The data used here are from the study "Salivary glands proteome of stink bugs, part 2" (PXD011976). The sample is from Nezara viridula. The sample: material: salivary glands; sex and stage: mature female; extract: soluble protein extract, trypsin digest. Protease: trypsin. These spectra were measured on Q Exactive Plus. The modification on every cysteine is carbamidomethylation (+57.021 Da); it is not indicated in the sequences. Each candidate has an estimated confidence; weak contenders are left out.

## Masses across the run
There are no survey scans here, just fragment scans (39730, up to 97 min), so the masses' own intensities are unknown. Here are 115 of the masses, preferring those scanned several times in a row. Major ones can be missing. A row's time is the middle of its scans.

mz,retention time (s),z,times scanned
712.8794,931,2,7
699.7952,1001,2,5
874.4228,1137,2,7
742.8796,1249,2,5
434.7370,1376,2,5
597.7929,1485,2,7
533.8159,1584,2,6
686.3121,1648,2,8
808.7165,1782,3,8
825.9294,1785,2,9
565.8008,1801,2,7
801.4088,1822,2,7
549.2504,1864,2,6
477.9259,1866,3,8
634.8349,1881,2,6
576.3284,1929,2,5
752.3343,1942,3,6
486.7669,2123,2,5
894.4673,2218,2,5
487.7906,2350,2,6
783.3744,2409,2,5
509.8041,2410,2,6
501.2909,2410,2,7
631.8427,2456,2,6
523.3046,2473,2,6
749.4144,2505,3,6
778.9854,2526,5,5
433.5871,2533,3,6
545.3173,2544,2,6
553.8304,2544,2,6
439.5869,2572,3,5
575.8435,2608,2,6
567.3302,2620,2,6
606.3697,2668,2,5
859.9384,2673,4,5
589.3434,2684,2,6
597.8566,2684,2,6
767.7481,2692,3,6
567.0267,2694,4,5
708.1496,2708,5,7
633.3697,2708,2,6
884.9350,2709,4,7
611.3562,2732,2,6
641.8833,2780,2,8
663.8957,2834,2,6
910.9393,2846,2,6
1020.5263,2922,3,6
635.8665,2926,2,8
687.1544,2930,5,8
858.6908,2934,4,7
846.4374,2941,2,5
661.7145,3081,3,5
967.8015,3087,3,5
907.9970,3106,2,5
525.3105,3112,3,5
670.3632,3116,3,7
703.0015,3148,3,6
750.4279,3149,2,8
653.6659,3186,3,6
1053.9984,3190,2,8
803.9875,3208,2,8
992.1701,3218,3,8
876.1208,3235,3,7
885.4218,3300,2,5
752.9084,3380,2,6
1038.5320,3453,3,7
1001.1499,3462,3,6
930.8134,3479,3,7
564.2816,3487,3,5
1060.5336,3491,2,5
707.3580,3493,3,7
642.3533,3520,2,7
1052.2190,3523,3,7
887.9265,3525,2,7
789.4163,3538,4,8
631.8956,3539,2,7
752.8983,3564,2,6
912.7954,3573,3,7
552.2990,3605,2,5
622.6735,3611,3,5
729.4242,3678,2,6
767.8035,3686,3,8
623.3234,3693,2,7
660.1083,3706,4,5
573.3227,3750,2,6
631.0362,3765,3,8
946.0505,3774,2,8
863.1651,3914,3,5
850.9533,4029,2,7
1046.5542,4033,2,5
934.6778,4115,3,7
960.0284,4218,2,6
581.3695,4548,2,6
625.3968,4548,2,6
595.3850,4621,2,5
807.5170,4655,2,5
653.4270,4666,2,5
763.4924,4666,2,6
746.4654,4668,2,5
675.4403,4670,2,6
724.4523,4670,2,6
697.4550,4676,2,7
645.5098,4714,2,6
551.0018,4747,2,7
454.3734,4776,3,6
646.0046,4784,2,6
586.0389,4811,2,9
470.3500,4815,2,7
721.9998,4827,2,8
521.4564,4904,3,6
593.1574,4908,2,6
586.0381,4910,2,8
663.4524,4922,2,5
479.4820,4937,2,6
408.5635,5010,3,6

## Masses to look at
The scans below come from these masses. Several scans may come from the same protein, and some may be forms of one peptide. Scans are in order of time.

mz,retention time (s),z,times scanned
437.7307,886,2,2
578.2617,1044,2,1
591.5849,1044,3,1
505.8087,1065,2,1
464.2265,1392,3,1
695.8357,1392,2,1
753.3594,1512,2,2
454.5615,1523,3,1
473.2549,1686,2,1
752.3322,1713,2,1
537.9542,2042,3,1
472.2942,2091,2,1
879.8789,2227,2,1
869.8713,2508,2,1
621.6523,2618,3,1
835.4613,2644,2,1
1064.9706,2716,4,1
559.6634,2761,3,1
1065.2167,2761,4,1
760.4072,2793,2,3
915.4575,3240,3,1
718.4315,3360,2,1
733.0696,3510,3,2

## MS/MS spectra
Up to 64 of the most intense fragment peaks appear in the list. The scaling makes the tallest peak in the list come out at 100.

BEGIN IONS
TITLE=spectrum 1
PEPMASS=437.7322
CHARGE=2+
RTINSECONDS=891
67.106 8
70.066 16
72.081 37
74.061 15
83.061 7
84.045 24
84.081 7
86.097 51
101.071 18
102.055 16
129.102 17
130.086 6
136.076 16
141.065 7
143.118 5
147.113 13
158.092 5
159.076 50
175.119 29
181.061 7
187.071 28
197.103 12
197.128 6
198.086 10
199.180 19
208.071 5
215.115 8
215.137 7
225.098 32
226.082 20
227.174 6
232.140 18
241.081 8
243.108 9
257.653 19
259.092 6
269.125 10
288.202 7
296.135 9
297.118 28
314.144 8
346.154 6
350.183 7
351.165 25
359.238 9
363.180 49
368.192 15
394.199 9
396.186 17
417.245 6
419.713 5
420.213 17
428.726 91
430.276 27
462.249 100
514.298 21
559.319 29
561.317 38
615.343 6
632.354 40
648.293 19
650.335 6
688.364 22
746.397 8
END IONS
Peak annotations: 462.249: y4, 428.726: precursor-H2O^2+, 363.180: y3, 632.354: y6, 561.317: y5, 72.081: Imm-V, 225.098: b2-H2O, 175.119: y1, 297.118: b3-NH3, 84.045: Imm-Q-NH3, 226.082: b2-NH3, 101.071: a1, 232.140: y2, 396.186: b4-NH3, 296.135: b3-H2O, 243.108: b2, 215.115: a2, 746.397: y7, 314.144: b3, 346.154: y3-NH3, 158.092: y1-NH3
Sequence: QNAVVMGR
ID confidence: 99%

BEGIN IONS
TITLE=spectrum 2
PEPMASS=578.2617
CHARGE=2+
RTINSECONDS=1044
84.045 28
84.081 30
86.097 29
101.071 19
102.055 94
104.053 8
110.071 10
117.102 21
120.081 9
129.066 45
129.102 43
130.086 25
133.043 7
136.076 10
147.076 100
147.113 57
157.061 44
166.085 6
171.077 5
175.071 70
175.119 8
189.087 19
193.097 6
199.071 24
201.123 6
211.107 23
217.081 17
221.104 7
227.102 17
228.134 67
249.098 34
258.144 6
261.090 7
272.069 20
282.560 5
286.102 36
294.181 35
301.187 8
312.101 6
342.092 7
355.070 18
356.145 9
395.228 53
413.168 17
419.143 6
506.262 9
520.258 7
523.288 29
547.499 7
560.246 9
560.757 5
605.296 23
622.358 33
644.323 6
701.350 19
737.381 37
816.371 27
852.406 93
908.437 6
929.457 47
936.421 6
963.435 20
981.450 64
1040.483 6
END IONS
Peak annotations: 147.076: a2, 102.055: Imm-E, 852.406: y7, 175.071: b2, 228.134: int. VQ, 981.450: y8, 147.113: y1, 395.228: y3, 157.061: b2-H2O, 129.102: y1-H2O, 737.381: y6, 286.102: b3-H2O, 294.181: y2, 622.358: y5, 84.081: Imm-K-NH3, 523.288: y4, 84.045: Imm-E-H2O, 130.086: y1-NH3, 199.071: int. SE-H2O, 963.435: y8-H2O, 189.087: int. SE-CO, 101.071: Imm-Q, 217.081: int. SE, 506.262: y4-NH3, 120.081: Imm-F, 419.143: b4
Sequence: SSEDDVQTFK
ID confidence: 99%

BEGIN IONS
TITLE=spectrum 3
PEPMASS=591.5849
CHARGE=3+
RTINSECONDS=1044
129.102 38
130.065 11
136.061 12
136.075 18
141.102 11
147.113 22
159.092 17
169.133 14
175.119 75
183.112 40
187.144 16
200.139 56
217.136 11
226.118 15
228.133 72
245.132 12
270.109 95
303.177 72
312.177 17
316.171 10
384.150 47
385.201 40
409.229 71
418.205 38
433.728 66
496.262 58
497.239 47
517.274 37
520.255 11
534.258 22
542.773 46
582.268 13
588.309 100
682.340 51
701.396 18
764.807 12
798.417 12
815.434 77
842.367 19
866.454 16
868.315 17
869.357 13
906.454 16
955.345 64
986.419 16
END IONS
Peak annotations: no ion series assigned
Sequence: unknown

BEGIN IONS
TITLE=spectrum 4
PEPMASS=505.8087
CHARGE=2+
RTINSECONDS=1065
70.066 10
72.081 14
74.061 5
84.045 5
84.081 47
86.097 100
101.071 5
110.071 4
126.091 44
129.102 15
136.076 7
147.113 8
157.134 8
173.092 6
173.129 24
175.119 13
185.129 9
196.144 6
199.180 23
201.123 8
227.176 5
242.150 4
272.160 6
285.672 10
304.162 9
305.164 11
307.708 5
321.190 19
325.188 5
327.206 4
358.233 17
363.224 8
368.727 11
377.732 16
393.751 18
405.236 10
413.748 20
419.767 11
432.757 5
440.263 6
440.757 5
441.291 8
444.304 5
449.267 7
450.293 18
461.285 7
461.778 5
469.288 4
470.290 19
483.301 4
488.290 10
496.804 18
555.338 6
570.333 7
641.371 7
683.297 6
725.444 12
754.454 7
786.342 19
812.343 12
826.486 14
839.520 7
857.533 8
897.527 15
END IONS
Peak annotations: no ion series assigned
Sequence: none found

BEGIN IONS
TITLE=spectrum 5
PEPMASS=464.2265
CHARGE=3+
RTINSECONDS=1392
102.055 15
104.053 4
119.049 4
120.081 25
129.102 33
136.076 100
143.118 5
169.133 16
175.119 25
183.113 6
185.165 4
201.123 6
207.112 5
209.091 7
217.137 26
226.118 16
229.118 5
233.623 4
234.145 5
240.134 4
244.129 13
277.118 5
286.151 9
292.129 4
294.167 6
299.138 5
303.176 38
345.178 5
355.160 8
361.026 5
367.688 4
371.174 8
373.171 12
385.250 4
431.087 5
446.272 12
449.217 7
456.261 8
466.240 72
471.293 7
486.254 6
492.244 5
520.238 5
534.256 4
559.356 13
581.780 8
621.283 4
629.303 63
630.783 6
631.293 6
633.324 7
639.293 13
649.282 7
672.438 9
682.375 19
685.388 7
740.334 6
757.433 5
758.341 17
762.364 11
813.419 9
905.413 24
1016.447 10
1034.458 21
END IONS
Peak annotations: 136.076: Imm-Y, 466.240: y3, 629.303: y4, 303.176: y2, 120.081: Imm-F, 175.119: y1, 905.413: y6, 1034.458: y7, 758.341: y5, 102.055: Imm-E, 639.293: y9^2+, 244.129: int. DK, 373.171: b6-NH3^2+, 762.364: b6, 1016.447: y7-H2O, 286.151: y2-NH3, 581.780: y8^2+, 633.324: b5, 449.217: y3-NH3, 630.783: y9-NH3^2+, 740.334: y5-H2O, 486.254: b4, 201.123: a2, 277.118: int. EF, 520.238: int. DKEF, 229.118: b2, 292.129: int. YQ, 534.256: int. KEFE, 233.623: y3^2+
Sequence: LDKEFEYYQR
ID confidence: 99%

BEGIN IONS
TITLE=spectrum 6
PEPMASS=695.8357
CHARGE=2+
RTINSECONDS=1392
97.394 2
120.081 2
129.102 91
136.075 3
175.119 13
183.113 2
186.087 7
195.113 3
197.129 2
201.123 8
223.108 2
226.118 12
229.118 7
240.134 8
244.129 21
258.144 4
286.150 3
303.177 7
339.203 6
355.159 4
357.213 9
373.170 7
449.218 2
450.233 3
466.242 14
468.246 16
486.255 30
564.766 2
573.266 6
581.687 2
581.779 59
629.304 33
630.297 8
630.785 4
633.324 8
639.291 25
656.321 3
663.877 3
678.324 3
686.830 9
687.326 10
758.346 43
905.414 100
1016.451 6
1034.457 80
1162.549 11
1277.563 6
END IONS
The same neutral mass as scan 5, in a different charge state and at about the same time. Shared peaks include that scan's y2, y3, y4, y5, y6, y7, y8^2+ and y9^2+.
Peak annotations: 905.414: y6, 1034.457: y7, 581.779: y8^2+, 758.346: y5, 629.304: y4, 486.255: b4, 639.291: y9^2+, 244.129: int. DK, 468.246: b4-H2O, 466.242: y3, 175.119: y1, 1162.549: y8, 687.326: precursor-NH3^2+, 357.213: b3, 686.830: precursor-H2O^2+, 201.123: a2, 633.324: b5, 240.134: int. KE-H2O, 229.118: b2, 303.177: y2, 373.170: b6-NH3^2+, 573.266: y8-NH3^2+, 1016.451: y7-H2O, 339.203: b3-H2O, 258.144: int. KE, 630.785: y9-NH3^2+, 136.075: Imm-Y, 286.150: y2-NH3, 449.218: y3-NH3, 120.081: Imm-F
Sequence: LDKEFEYYQR
ID confidence: 99%

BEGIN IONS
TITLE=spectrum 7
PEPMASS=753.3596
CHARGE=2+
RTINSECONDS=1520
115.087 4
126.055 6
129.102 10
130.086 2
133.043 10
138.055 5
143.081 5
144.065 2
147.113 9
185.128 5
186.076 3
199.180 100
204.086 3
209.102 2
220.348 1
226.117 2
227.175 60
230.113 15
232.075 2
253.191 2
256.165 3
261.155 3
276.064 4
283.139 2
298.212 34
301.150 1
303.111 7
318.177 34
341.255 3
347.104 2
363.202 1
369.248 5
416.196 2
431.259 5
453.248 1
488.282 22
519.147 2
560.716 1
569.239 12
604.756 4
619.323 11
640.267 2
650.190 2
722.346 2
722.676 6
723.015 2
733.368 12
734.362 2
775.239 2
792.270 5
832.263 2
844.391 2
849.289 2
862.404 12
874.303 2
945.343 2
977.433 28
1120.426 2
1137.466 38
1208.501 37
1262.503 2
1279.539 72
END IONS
Peak annotations: 199.180: a2, 1279.539: y12, 227.175: b2, 1137.466: y10, 1208.501: y11, 298.212: b3, 318.177: y3, 977.433: y9, 488.282: y5, 862.404: y8, 733.368: y7, 569.239: y10^2+, 619.323: y6, 129.102: y1-H2O, 133.043: Imm-C(cam), 147.113: y1, 303.111: int. AAC, 431.259: y4, 185.128: int. IA, 143.081: int. AA, 369.248: b4, 276.064: int. CD, 115.087: int. AA-CO, 604.756: y11^2+, 261.155: y2, 256.165: int. IAA, 341.255: a4, 1262.503: y12-NH3, 232.075: int. AC, 416.196: int. IAAC, 844.391: y8-H2O, 130.086: y1-NH3, 640.267: y12^2+, 347.104: int. ACD, 519.147: int. CDEN, 301.150: y3-NH3
Sequence: LIAACDENMGIGNK
ID confidence: 99%

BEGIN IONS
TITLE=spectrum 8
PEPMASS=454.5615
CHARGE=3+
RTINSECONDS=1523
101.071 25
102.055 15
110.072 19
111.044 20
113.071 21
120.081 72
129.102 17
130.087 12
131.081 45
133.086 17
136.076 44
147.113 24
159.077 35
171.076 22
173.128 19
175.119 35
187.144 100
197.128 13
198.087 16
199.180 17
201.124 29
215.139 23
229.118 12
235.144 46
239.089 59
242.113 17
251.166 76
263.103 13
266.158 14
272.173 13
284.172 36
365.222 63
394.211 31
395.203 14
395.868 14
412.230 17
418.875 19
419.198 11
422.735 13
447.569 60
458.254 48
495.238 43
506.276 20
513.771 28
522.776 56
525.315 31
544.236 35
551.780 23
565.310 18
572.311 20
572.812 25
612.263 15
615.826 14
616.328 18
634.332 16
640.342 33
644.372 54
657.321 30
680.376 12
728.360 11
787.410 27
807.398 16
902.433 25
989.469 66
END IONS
Peak annotations: no ion series assigned
Sequence: no confident match

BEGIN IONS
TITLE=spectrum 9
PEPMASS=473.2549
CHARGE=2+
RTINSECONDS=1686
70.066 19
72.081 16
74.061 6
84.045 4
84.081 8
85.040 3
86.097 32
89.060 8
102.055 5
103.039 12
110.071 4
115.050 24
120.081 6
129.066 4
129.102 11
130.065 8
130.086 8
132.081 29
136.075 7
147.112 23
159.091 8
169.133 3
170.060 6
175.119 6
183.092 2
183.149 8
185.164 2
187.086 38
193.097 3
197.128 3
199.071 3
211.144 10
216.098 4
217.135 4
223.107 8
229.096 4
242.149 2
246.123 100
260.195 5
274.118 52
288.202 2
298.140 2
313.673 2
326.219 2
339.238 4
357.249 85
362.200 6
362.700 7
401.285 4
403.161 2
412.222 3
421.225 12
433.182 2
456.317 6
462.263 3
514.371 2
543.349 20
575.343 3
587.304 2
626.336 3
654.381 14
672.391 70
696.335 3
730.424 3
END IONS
Peak annotations: 246.123: a2, 357.249: y3, 672.391: y6, 274.118: b2, 86.097: Imm-L/I, 147.112: y1, 543.349: y5, 70.066: Imm-P, 72.081: Imm-V, 654.381: y6-H2O, 421.225: y7-NH3^2+, 129.102: y1-H2O, 211.144: int. PL, 130.086: y1-NH3, 183.149: int. PL-CO, 84.081: Imm-K-NH3, 159.091: Imm-W, 456.317: y4, 260.195: y2, 102.055: Imm-E, 339.238: y3-H2O, 84.045: Imm-E-H2O, 169.133: int. VP-CO, 197.128: int. VP, 403.161: b3
Sequence: SWESVPLK
ID confidence: 99%

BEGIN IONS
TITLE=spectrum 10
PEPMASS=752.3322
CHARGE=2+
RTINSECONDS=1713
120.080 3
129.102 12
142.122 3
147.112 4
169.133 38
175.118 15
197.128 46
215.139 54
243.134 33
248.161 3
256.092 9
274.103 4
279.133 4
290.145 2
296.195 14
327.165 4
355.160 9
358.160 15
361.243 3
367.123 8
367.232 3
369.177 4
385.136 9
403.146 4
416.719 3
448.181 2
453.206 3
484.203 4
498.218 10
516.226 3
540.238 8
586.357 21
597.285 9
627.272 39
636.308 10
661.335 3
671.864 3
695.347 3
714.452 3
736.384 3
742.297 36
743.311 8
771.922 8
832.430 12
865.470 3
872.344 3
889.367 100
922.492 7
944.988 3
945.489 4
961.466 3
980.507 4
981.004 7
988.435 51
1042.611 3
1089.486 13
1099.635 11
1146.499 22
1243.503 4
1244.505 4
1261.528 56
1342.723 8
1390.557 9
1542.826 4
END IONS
Peak annotations: 889.367: y7, 1261.528: y11, 215.139: a2, 988.435: y8, 627.272: y5, 742.297: y6, 243.134: b2, 1146.499: y10, 358.160: b3, 175.118: y1, 1089.486: y9, 498.218: b5-H2O, 256.092: int. DGT-H2O, 597.285: b6-H2O, 1390.557: y12, 540.238: y4, 1244.505: y11-NH3, 274.103: int. DGT, 1243.503: y11-H2O, 403.146: int. EDGT, 453.206: y3, 516.226: b5, 872.344: y7-NH3, 120.080: Imm-F, 290.145: y2
Sequence: LEDGTVFDSSYDR
ID confidence: 99%

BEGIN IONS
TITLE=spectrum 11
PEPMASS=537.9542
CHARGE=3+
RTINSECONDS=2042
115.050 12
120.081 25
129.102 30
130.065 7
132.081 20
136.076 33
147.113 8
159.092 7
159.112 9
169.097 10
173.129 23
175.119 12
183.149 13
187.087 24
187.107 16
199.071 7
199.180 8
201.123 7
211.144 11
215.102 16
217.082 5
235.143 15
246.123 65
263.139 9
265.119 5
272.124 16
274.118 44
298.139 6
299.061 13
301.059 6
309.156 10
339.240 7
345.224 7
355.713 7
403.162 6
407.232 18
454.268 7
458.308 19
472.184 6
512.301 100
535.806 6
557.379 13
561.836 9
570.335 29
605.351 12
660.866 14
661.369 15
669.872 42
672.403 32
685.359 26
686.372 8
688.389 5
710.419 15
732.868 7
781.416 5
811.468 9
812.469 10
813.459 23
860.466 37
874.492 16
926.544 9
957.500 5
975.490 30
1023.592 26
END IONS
Relative to scan 9, the neutral mass is about 666.35 Da heavier. Shared peaks include that scan's b2 and b3. Shifted by that mass: scan 9's y1 to 813.459 (y8 here), y2 to 926.544 (y9 here), y3 to 1023.592 (y10 here).
Peak annotations: 512.301: y10^2+, 246.123: a2, 274.118: b2, 669.872: y13^2+, 570.335: y6, 685.359: y7, 1023.592: y10, 813.459: y8, 407.232: y8^2+, 187.107: int. SV, 661.369: y13-H2O^2+ 13C, 660.866: y13-H2O^2+, 183.149: int. PL-CO, 605.351: y12^2+, 175.119: y1, 211.144: int. PL, 169.097: int. SV-H2O, 561.836: y11^2+, 159.112: int. SV-CO, 926.544: y9, 199.071: int. ES-H2O, 454.268: int. PLKD, 339.240: int. PLK, 159.092: Imm-W, 472.184: b4-H2O, 403.162: b3, 217.082: int. ES
Sequence: SWESVPLKDGPLAGR
ID confidence: 99%
Likely also present: VDGMDVLAVR/2 at m/z 537.78, with 215.102: b2, 272.124: b3, 345.224: y3, 458.308: y4, 557.379: y5, 672.403: y6, 860.466: y8, 975.490: y9

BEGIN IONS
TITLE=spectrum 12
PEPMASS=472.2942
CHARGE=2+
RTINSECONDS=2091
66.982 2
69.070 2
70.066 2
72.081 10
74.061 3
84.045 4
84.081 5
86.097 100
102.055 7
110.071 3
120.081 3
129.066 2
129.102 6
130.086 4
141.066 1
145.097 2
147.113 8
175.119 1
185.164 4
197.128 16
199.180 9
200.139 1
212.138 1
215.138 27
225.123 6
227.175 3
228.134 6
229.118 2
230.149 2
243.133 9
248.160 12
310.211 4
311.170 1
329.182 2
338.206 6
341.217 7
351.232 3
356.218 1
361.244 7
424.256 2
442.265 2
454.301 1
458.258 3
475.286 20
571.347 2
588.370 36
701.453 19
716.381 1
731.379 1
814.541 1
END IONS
Peak annotations: 86.097: Imm-L/I, 588.370: y5, 215.138: a2, 701.453: y6, 243.133: b2, 199.180: int. IL-CO, 147.113: y1, 102.055: a1, 129.102: y1-H2O, 338.206: b3-H2O, 225.123: b2-H2O, 84.081: Imm-K-NH3, 84.045: Imm-E-H2O, 130.086: y1-NH3, 227.175: int. IL, 351.232: y6^2+, 442.265: int. LEKA, 571.347: y5-NH3, 329.182: int. EKA, 200.139: int. KA, 311.170: int. EKA-H2O, 814.541: y7, 356.218: b3
Sequence: EILEKALK
ID confidence: 55%
Close rivals: something else (prob. 45%)

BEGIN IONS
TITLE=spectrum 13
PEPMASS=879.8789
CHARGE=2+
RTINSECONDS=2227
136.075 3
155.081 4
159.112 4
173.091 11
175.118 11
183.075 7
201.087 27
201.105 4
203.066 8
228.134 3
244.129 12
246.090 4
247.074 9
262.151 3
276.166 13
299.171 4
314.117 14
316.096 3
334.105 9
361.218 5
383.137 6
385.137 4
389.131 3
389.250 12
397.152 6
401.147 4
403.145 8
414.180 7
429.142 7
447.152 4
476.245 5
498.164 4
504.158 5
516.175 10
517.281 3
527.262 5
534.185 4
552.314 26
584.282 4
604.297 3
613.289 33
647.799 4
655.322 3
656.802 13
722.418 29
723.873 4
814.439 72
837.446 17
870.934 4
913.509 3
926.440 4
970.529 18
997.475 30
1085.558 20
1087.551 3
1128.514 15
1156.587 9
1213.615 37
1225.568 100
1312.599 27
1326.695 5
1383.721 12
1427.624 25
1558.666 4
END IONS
Peak annotations: 1225.568: y10, 613.289: y10^2+, 997.475: y8, 722.418: y6, 201.087: b2, 1312.599: y11, 552.314: y4, 1427.624: y12, 837.446: y7, 1128.514: y9, 314.117: b3-H2O, 276.166: y2, 656.802: y11^2+, 389.250: y3, 175.118: y1, 173.091: a2, 516.175: b5-H2O, 247.074: int. MD, 334.105: int. MDS, 203.066: int. DS, 429.142: b4-H2O, 183.075: b2-H2O, 504.158: int. PMCD, 647.799: y11-H2O^2+, 534.185: b5, 1558.666: y13, 447.152: b4, 389.131: int. PMC, 136.075: Imm-Y, 316.096: int. MDS-H2O
Sequence: EAMDSPMCDGIYLTR
ID confidence: 99%

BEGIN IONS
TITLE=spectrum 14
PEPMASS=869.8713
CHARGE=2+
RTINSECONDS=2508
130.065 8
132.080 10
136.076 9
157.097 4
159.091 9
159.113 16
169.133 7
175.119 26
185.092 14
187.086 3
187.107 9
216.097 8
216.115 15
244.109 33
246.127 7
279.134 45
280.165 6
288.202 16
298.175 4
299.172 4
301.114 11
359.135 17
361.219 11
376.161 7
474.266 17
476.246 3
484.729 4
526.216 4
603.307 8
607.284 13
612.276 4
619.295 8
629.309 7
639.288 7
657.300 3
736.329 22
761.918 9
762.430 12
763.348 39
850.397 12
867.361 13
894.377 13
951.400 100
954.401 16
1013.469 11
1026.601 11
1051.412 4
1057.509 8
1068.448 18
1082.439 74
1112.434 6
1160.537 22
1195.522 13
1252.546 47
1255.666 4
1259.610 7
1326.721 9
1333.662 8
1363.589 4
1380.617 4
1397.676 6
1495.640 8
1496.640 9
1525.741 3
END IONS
Peak annotations: 951.400: y8, 1082.439: y9, 1252.546: y11, 763.348: y6, 244.109: b2, 175.119: y1, 474.266: y4, 359.135: b3, 288.202: y2, 216.115: a2, 894.377: y7, 1195.522: y10, 301.114: int. DQG, 1496.640: y13 13C, 159.091: Imm-W, 603.307: y5, 1495.640: y13, 639.288: b6-H2O, 1380.617: y12, 299.172: int. QGL, 1363.589: y12-NH3, 657.300: b6
Sequence: GWDQGLMGMCEGEIR
ID confidence: 99%

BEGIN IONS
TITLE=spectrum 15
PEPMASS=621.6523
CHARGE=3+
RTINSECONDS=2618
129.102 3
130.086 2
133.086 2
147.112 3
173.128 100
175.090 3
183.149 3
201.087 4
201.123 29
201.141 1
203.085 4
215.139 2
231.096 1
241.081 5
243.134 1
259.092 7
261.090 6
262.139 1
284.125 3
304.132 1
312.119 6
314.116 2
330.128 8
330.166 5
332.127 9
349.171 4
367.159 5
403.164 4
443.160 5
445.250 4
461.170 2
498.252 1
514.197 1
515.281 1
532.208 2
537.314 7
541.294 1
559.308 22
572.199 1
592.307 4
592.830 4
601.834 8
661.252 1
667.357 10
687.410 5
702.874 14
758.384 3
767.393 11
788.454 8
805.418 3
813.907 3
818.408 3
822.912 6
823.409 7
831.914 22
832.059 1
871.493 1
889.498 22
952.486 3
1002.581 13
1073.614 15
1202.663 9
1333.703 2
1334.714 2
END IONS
Peak annotations: 173.128: a2, 201.123: b2, 889.498: y8, 559.308: y5, 831.914: y15^2+, 1073.614: y10, 702.874: y13^2+, 1002.581: y9, 767.393: y14^2+, 667.357: y12^2+, 332.127: int. EAM, 1202.663: y11, 788.454: y7, 601.834: y11^2+, 330.128: int. EEA, 823.409: y15-NH3^2+, 537.314: y10^2+, 259.092: int. EE, 822.912: y15-H2O^2+, 261.090: int. ME, 312.119: int. EEA-H2O, 241.081: int. EE-H2O, 330.166: b3, 201.087: int. EA, 349.171: y3, 445.250: y8^2+, 203.085: int. AM, 403.164: int. AMEA, 592.830: y11-H2O^2+, 147.112: y1, 758.384: y14-H2O^2+, 175.090: y3^2+, 129.102: y1-H2O, 461.170: int. EEAM, 215.139: int. LT, 314.116: int. EAM-H2O, 1334.714: y12 13C, 1333.703: y12, 130.086: y1-NH3, 262.139: y2, 541.294: y5-H2O, 231.096: int. EE-CO, 243.134: int. LE, 871.493: y8-H2O
Sequence: SLEEAMEALTTKPLSDK
ID confidence: 99%

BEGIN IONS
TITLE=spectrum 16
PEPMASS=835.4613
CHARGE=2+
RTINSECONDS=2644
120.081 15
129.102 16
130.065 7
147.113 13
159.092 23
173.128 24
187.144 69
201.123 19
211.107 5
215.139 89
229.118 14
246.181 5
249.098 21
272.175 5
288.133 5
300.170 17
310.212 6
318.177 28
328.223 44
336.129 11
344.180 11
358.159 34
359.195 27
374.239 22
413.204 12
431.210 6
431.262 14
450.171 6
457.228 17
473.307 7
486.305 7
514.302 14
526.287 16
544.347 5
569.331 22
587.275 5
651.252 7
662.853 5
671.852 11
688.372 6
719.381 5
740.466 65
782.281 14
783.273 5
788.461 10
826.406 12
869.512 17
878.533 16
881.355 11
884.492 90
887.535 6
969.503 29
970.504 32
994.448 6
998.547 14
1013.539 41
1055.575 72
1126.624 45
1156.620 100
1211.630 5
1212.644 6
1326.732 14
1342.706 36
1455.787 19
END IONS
Peak annotations: 1156.620: y12, 215.139: b2, 1055.575: y11, 187.144: a2, 740.466: y8, 328.223: b3, 1342.706: y13, 159.092: Imm-W, 374.239: y4, 1455.787: y14, 300.170: int. LW, 869.512: y9, 129.102: y1-H2O, 998.547: y10, 514.302: b4, 147.113: y1, 671.852: y13^2+, 473.307: y5, 486.305: a4, 310.212: b3-H2O, 246.181: y2, 272.175: int. LW-CO, 662.853: y13-H2O^2+, 288.133: int. WT
Sequence: TILWTGEEPGLVGAVK
ID confidence: 99%

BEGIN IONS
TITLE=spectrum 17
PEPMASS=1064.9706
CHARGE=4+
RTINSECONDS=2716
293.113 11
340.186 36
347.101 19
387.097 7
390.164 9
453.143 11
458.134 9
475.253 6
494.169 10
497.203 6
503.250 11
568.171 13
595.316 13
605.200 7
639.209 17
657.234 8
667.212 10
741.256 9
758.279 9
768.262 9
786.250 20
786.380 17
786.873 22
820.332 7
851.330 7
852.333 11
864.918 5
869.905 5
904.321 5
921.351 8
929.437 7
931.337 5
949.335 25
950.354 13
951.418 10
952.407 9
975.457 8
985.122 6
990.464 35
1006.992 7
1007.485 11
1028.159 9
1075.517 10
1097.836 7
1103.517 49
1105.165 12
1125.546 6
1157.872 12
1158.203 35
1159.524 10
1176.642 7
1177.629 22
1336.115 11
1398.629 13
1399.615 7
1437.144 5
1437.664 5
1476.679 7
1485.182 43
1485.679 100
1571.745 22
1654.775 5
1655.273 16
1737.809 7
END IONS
Peak annotations: 1485.679: y26^2+ 13C, 1103.517: y9, 1485.182: y26^2+, 340.186: int. PEI, 990.464: y26^3+, 1158.203: y30^3+ 13C, 949.335: b7, 1571.745: y13, 347.101: int. CDA, 786.380: y13^2+, 639.209: b5, 1655.273: y29^2+ 13C, 568.171: b4, 595.316: y5, 1157.872: y30^3+, 503.250: int. YPEI, 1007.485: y18^2+ 13C, 293.113: b2, 453.143: b3, 494.169: int. CDAF, 1075.517: y19^2+, 768.262: b6-H2O, 1028.159: y27^3+, 390.164: int. YPE, 975.457: y8, 921.351: a7, 1476.679: y26-NH3^2+, 1006.992: y18^2+, 497.203: int. DAFY, 931.337: b7-H2O, 1654.775: y29^2+
Sequence: YECDAFYPEIPSDYEEVHGVEGVPEELQHENGVTYR
ID confidence: 90%

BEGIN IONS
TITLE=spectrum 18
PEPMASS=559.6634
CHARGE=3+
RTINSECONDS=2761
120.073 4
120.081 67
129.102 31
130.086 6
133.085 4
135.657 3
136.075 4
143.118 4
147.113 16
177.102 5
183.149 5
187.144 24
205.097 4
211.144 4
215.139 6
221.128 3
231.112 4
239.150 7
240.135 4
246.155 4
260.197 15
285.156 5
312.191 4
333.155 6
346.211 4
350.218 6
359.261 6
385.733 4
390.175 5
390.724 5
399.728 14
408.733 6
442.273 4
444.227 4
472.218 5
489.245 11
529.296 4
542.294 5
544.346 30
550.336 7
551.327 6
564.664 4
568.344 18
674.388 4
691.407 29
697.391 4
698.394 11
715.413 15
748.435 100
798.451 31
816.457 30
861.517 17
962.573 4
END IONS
Peak annotations: 748.435: y7, 120.081: b2-H2O^2+, 798.451: b7-H2O, 129.102: y1-H2O, 544.346: y5, 816.457: b7, 691.407: y6, 187.144: int. LT-CO, 568.344: b5, 861.517: y8, 147.113: y1, 260.197: y2, 715.413: b6, 399.728: b7-H2O^2+, 698.394: b6-NH3, 239.150: b2-H2O, 550.336: b5-H2O, 333.155: int. FGQ, 408.733: b7^2+, 130.086: y1-NH3, 359.261: y3, 215.139: int. LT, 285.156: int. GQV, 183.149: int. PL-CO, 177.102: int. GF-CO, 390.175: int. GFGQ, 205.097: int. GF, 312.191: int. PLT, 962.573: y9, 674.388: y6-NH3, 211.144: int. PL, 346.211: y6^2+, 240.135: b2-NH3
Sequence: KQPLTFTLGFGQVIK
ID confidence: 99%

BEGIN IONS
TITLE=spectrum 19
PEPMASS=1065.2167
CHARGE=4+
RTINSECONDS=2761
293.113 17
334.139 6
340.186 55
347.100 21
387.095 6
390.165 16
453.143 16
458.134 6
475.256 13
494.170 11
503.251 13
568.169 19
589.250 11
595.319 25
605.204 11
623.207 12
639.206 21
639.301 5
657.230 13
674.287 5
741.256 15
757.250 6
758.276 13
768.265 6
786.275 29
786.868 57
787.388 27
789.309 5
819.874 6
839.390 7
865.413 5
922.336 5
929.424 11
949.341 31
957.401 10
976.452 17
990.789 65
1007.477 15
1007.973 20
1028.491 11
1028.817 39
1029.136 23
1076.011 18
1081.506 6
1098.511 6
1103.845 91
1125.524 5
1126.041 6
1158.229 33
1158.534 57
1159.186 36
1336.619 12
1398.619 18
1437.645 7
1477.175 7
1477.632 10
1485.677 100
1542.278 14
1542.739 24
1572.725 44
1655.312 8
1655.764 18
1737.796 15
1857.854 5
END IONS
Compared with scan 17, this peptide measures about 0.98 Da heavier. Recurring here: that scan's b2, b3, b4, b5, b7 and y5. Shifted by that mass, divided by the ion's charge: that scan's y8 to 976.452, y13 to 1572.725, y13^2+ to 786.868, y18^2+ to 1007.477, y19^2+ to 1076.011.
Peak annotations: 1485.677: y26^2+, 1103.845: y29^3+, 990.789: y26^3+, 786.868: y13^2+, 340.186: int. PEI, 1572.725: y13, 1028.817: y27^3+ 13C, 949.341: b7, 786.275: b6, 595.319: y5, 639.206: b5, 347.100: int. CDA, 1007.973: y18^2+ 13C, 568.169: b4, 1076.011: y19^2+, 293.113: b2, 976.452: y8, 390.165: int. YPE, 453.143: b3, 1007.477: y18^2+, 503.251: int. YPEI, 758.276: a6, 1028.491: y27^3+, 929.424: y16^2+, 494.170: int. CDAF, 1477.175: y26-NH3^2+, 839.390: y7, 768.265: b6-H2O, 334.139: int. DAF, 1857.854: y16, 639.301: int. PEIPSD
Sequence: YECDAFYPEIPSDYEEVHGVEGVPEELQHEN(deam)GVTYR
ID confidence: 90%

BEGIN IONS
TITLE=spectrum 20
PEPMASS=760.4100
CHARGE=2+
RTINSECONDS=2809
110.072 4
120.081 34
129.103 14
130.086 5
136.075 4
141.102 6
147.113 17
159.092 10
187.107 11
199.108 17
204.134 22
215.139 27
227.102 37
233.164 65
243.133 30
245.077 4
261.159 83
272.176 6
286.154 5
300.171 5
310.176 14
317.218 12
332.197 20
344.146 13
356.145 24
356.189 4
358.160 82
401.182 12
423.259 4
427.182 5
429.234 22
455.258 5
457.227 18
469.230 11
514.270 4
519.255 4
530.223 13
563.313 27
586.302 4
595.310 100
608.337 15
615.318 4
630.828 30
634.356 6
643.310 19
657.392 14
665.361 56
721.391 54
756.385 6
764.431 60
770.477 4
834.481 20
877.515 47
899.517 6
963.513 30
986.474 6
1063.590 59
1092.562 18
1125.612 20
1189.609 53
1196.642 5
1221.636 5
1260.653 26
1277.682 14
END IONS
Peak annotations: 358.160: b3, 764.431: y8, 1063.590: y10, 665.361: y7, 877.515: y9, 630.828: y12-NH3^2+, 243.133: b2, 215.139: a2, 1260.653: y12-NH3, 429.234: a4, 643.310: b5, 457.227: b4, 147.113: y1, 608.337: y6, 310.176: y2, 129.103: y1-H2O, 1277.682: y12, 530.223: int. EDVW, 344.146: int. EDV, 401.182: int. DVW, 159.092: Imm-W, 756.385: b6, 130.086: y1-NH3, 136.075: Imm-Y, 423.259: y3
Sequence: IEDVWIVGGGALYK
ID confidence: 99%
Likely also present: LFAPEEISAM(ox)VLGK/2 at m/z 760.90, with 204.134: y2, 261.159: b2, 317.218: y3, 332.197: b3, 634.356: y6, 721.391: y7, 963.513: y9, 1092.562: y10, 1189.609: y11

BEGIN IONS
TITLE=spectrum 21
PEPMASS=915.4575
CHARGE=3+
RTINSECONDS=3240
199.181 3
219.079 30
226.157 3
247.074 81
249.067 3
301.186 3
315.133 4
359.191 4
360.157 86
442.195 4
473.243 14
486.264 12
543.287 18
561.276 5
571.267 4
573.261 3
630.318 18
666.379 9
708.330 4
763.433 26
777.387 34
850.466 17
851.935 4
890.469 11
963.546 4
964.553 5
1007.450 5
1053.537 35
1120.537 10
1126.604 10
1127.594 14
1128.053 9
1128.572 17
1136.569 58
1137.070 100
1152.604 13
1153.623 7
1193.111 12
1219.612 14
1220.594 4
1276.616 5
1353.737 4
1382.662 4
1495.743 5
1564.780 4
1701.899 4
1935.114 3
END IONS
Peak annotations: 1137.070: y21^2+ 13C, 360.157: b3, 247.074: b2, 1136.569: y21^2+, 1053.537: y9, 777.387: y7, 219.079: a2, 543.287: y5, 630.318: y6, 473.243: b4, 1152.604: y10, 486.264: y4, 1193.111: y22^2+, 890.469: y8, 1128.053: y21-NH3^2+, 571.267: int. PSSDLA
Sequence: DMLLPSSDLAHNANLVYIFSGPNQK
ID confidence: 90%
Likely also present: ASGLFNLYISPPPLPKD/2 at m/z 915.00, with 359.191: y3, 666.379: y6, 763.433: y7, 850.466: y8, 963.546: y9, 1126.604: y10, 1353.737: y12

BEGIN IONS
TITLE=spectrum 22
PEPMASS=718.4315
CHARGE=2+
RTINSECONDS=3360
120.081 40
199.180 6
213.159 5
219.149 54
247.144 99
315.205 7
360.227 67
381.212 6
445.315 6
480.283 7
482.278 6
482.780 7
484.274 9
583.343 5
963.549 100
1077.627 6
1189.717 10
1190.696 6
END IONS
Peak annotations: 963.549: y9, 247.144: b2, 360.227: b3, 219.149: a2, 120.081: Imm-F, 1189.717: y11, 484.274: int. PTTAL, 480.283: y4, 482.780: y9^2+ 13C, 482.278: y9^2+, 381.212: y3, 583.343: int. PTTALV, 213.159: int. VL
Sequence: FVLLPTTALVFSK
ID confidence: 90%

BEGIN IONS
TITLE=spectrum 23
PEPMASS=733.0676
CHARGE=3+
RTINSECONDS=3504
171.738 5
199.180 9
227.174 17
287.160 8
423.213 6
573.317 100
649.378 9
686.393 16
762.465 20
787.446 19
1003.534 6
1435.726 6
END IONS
Peak annotations: 573.317: y5, 762.465: b6, 787.446: y7, 227.174: b2, 686.393: y6, 649.378: b5, 199.180: a2, 287.160: y5^2+, 1003.534: y9, 423.213: int. VWH, 1435.726: y13
Sequence: LLVWHIPSFTDTTLPVMAR
ID confidence: 90%

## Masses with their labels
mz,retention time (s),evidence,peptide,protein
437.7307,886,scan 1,QNAVVMGR,dihydrofolate reductase (A0A9P0HFR8)
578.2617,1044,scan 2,SSEDDVQTFK,Nucleoporin Nup133/Nup155-like N-terminal domain-containing protein (A0A9P0H3T0)
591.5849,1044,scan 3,unlabelled,-
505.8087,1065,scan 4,unlabelled,-
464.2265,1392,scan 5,LDKEFEYYQR,dihydrofolate reductase (A0A9P0HFR8)
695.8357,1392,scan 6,LDKEFEYYQR,dihydrofolate reductase (A0A9P0HFR8)
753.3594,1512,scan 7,LIAACDENMGIGNK,dihydrofolate reductase (A0A9P0HFR8)
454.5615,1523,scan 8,unlabelled,-
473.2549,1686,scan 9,SWESVPLK,dihydrofolate reductase (A0A9P0HFR8)
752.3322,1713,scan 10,LEDGTVFDSSYDR,peptidylprolyl isomerase (A0A9P0H208)
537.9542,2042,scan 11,SWESVPLKDGPLAGR,dihydrofolate reductase (A0A9P0HFR8)
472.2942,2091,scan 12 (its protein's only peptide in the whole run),EILEKALK (uncertain),"Tetratricopeptide repeat protein 21B (A0A9P0HPE8), if the peptide is right (rests on one peptide)"
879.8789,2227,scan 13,EAMDSPMCDGIYLTR,dihydrofolate reductase (A0A9P0HFR8)
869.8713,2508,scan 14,GWDQGLMGMCEGEIR,peptidylprolyl isomerase (A0A9P0H208)
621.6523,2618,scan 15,SLEEAMEALTTKPLSDK,dihydrofolate reductase (A0A9P0HFR8)
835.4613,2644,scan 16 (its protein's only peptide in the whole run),TILWTGEEPGLVGAVK,Carboxypeptidase Q (A0A9P0MLR4) (rests on one peptide)
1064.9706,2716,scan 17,YECDAFYPEIPSDYEEVHGVEGVPEELQHENGVTYR,dihydrofolate reductase (A0A9P0HFR8)
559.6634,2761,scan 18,KQPLTFTLGFGQVIK,peptidylprolyl isomerase (A0A9P0H208)
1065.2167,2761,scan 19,YECDAFYPEIPSDYEEVHGVEGVPEELQHEN(deam)GVTYR,dihydrofolate reductase (A0A9P0HFR8)
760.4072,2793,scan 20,IEDVWIVGGGALYK,dihydrofolate reductase (A0A9P0HFR8)
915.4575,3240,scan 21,DMLLPSSDLAHNANLVYIFSGPNQK,Nucleoporin Nup133/Nup155-like N-terminal domain-containing protein (A0A9P0H3T0)
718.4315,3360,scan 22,FVLLPTTALVFSK,Nucleoporin Nup133/Nup155-like N-terminal domain-containing protein (A0A9P0H3T0)
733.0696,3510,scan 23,LLVWHIPSFTDTTLPVMAR,Nucleoporin Nup133/Nup155-like N-terminal domain-containing protein (A0A9P0H3T0)

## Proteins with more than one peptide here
- Scans 1, 5, 6, 7, 9, 11, 13, 15, 17, 19 and 20: 9 peptides of dihydrofolate reductase (NEZAVI_LOCUS10280, A0A9P0HFR8). These scans cover residues 6-19, 26-35, 46-53, 55-69, 91-136 and 141-176 of its 184 residues.
- Scans 2, 21, 22 and 23: 4 peptides of Nucleoporin Nup133/Nup155-like N-terminal domain-containing protein (NEZAVI_LOCUS3916, A0A9P0H3T0). These scans cover residues 81-124, 360-372 and 1018-1027 of its 1099 residues.
- Scans 10, 14 and 18: 3 peptides of peptidylprolyl isomerase (NEZAVI_LOCUS2986, A0A9P0H208). These scans cover residues 61-103 of its 143 residues.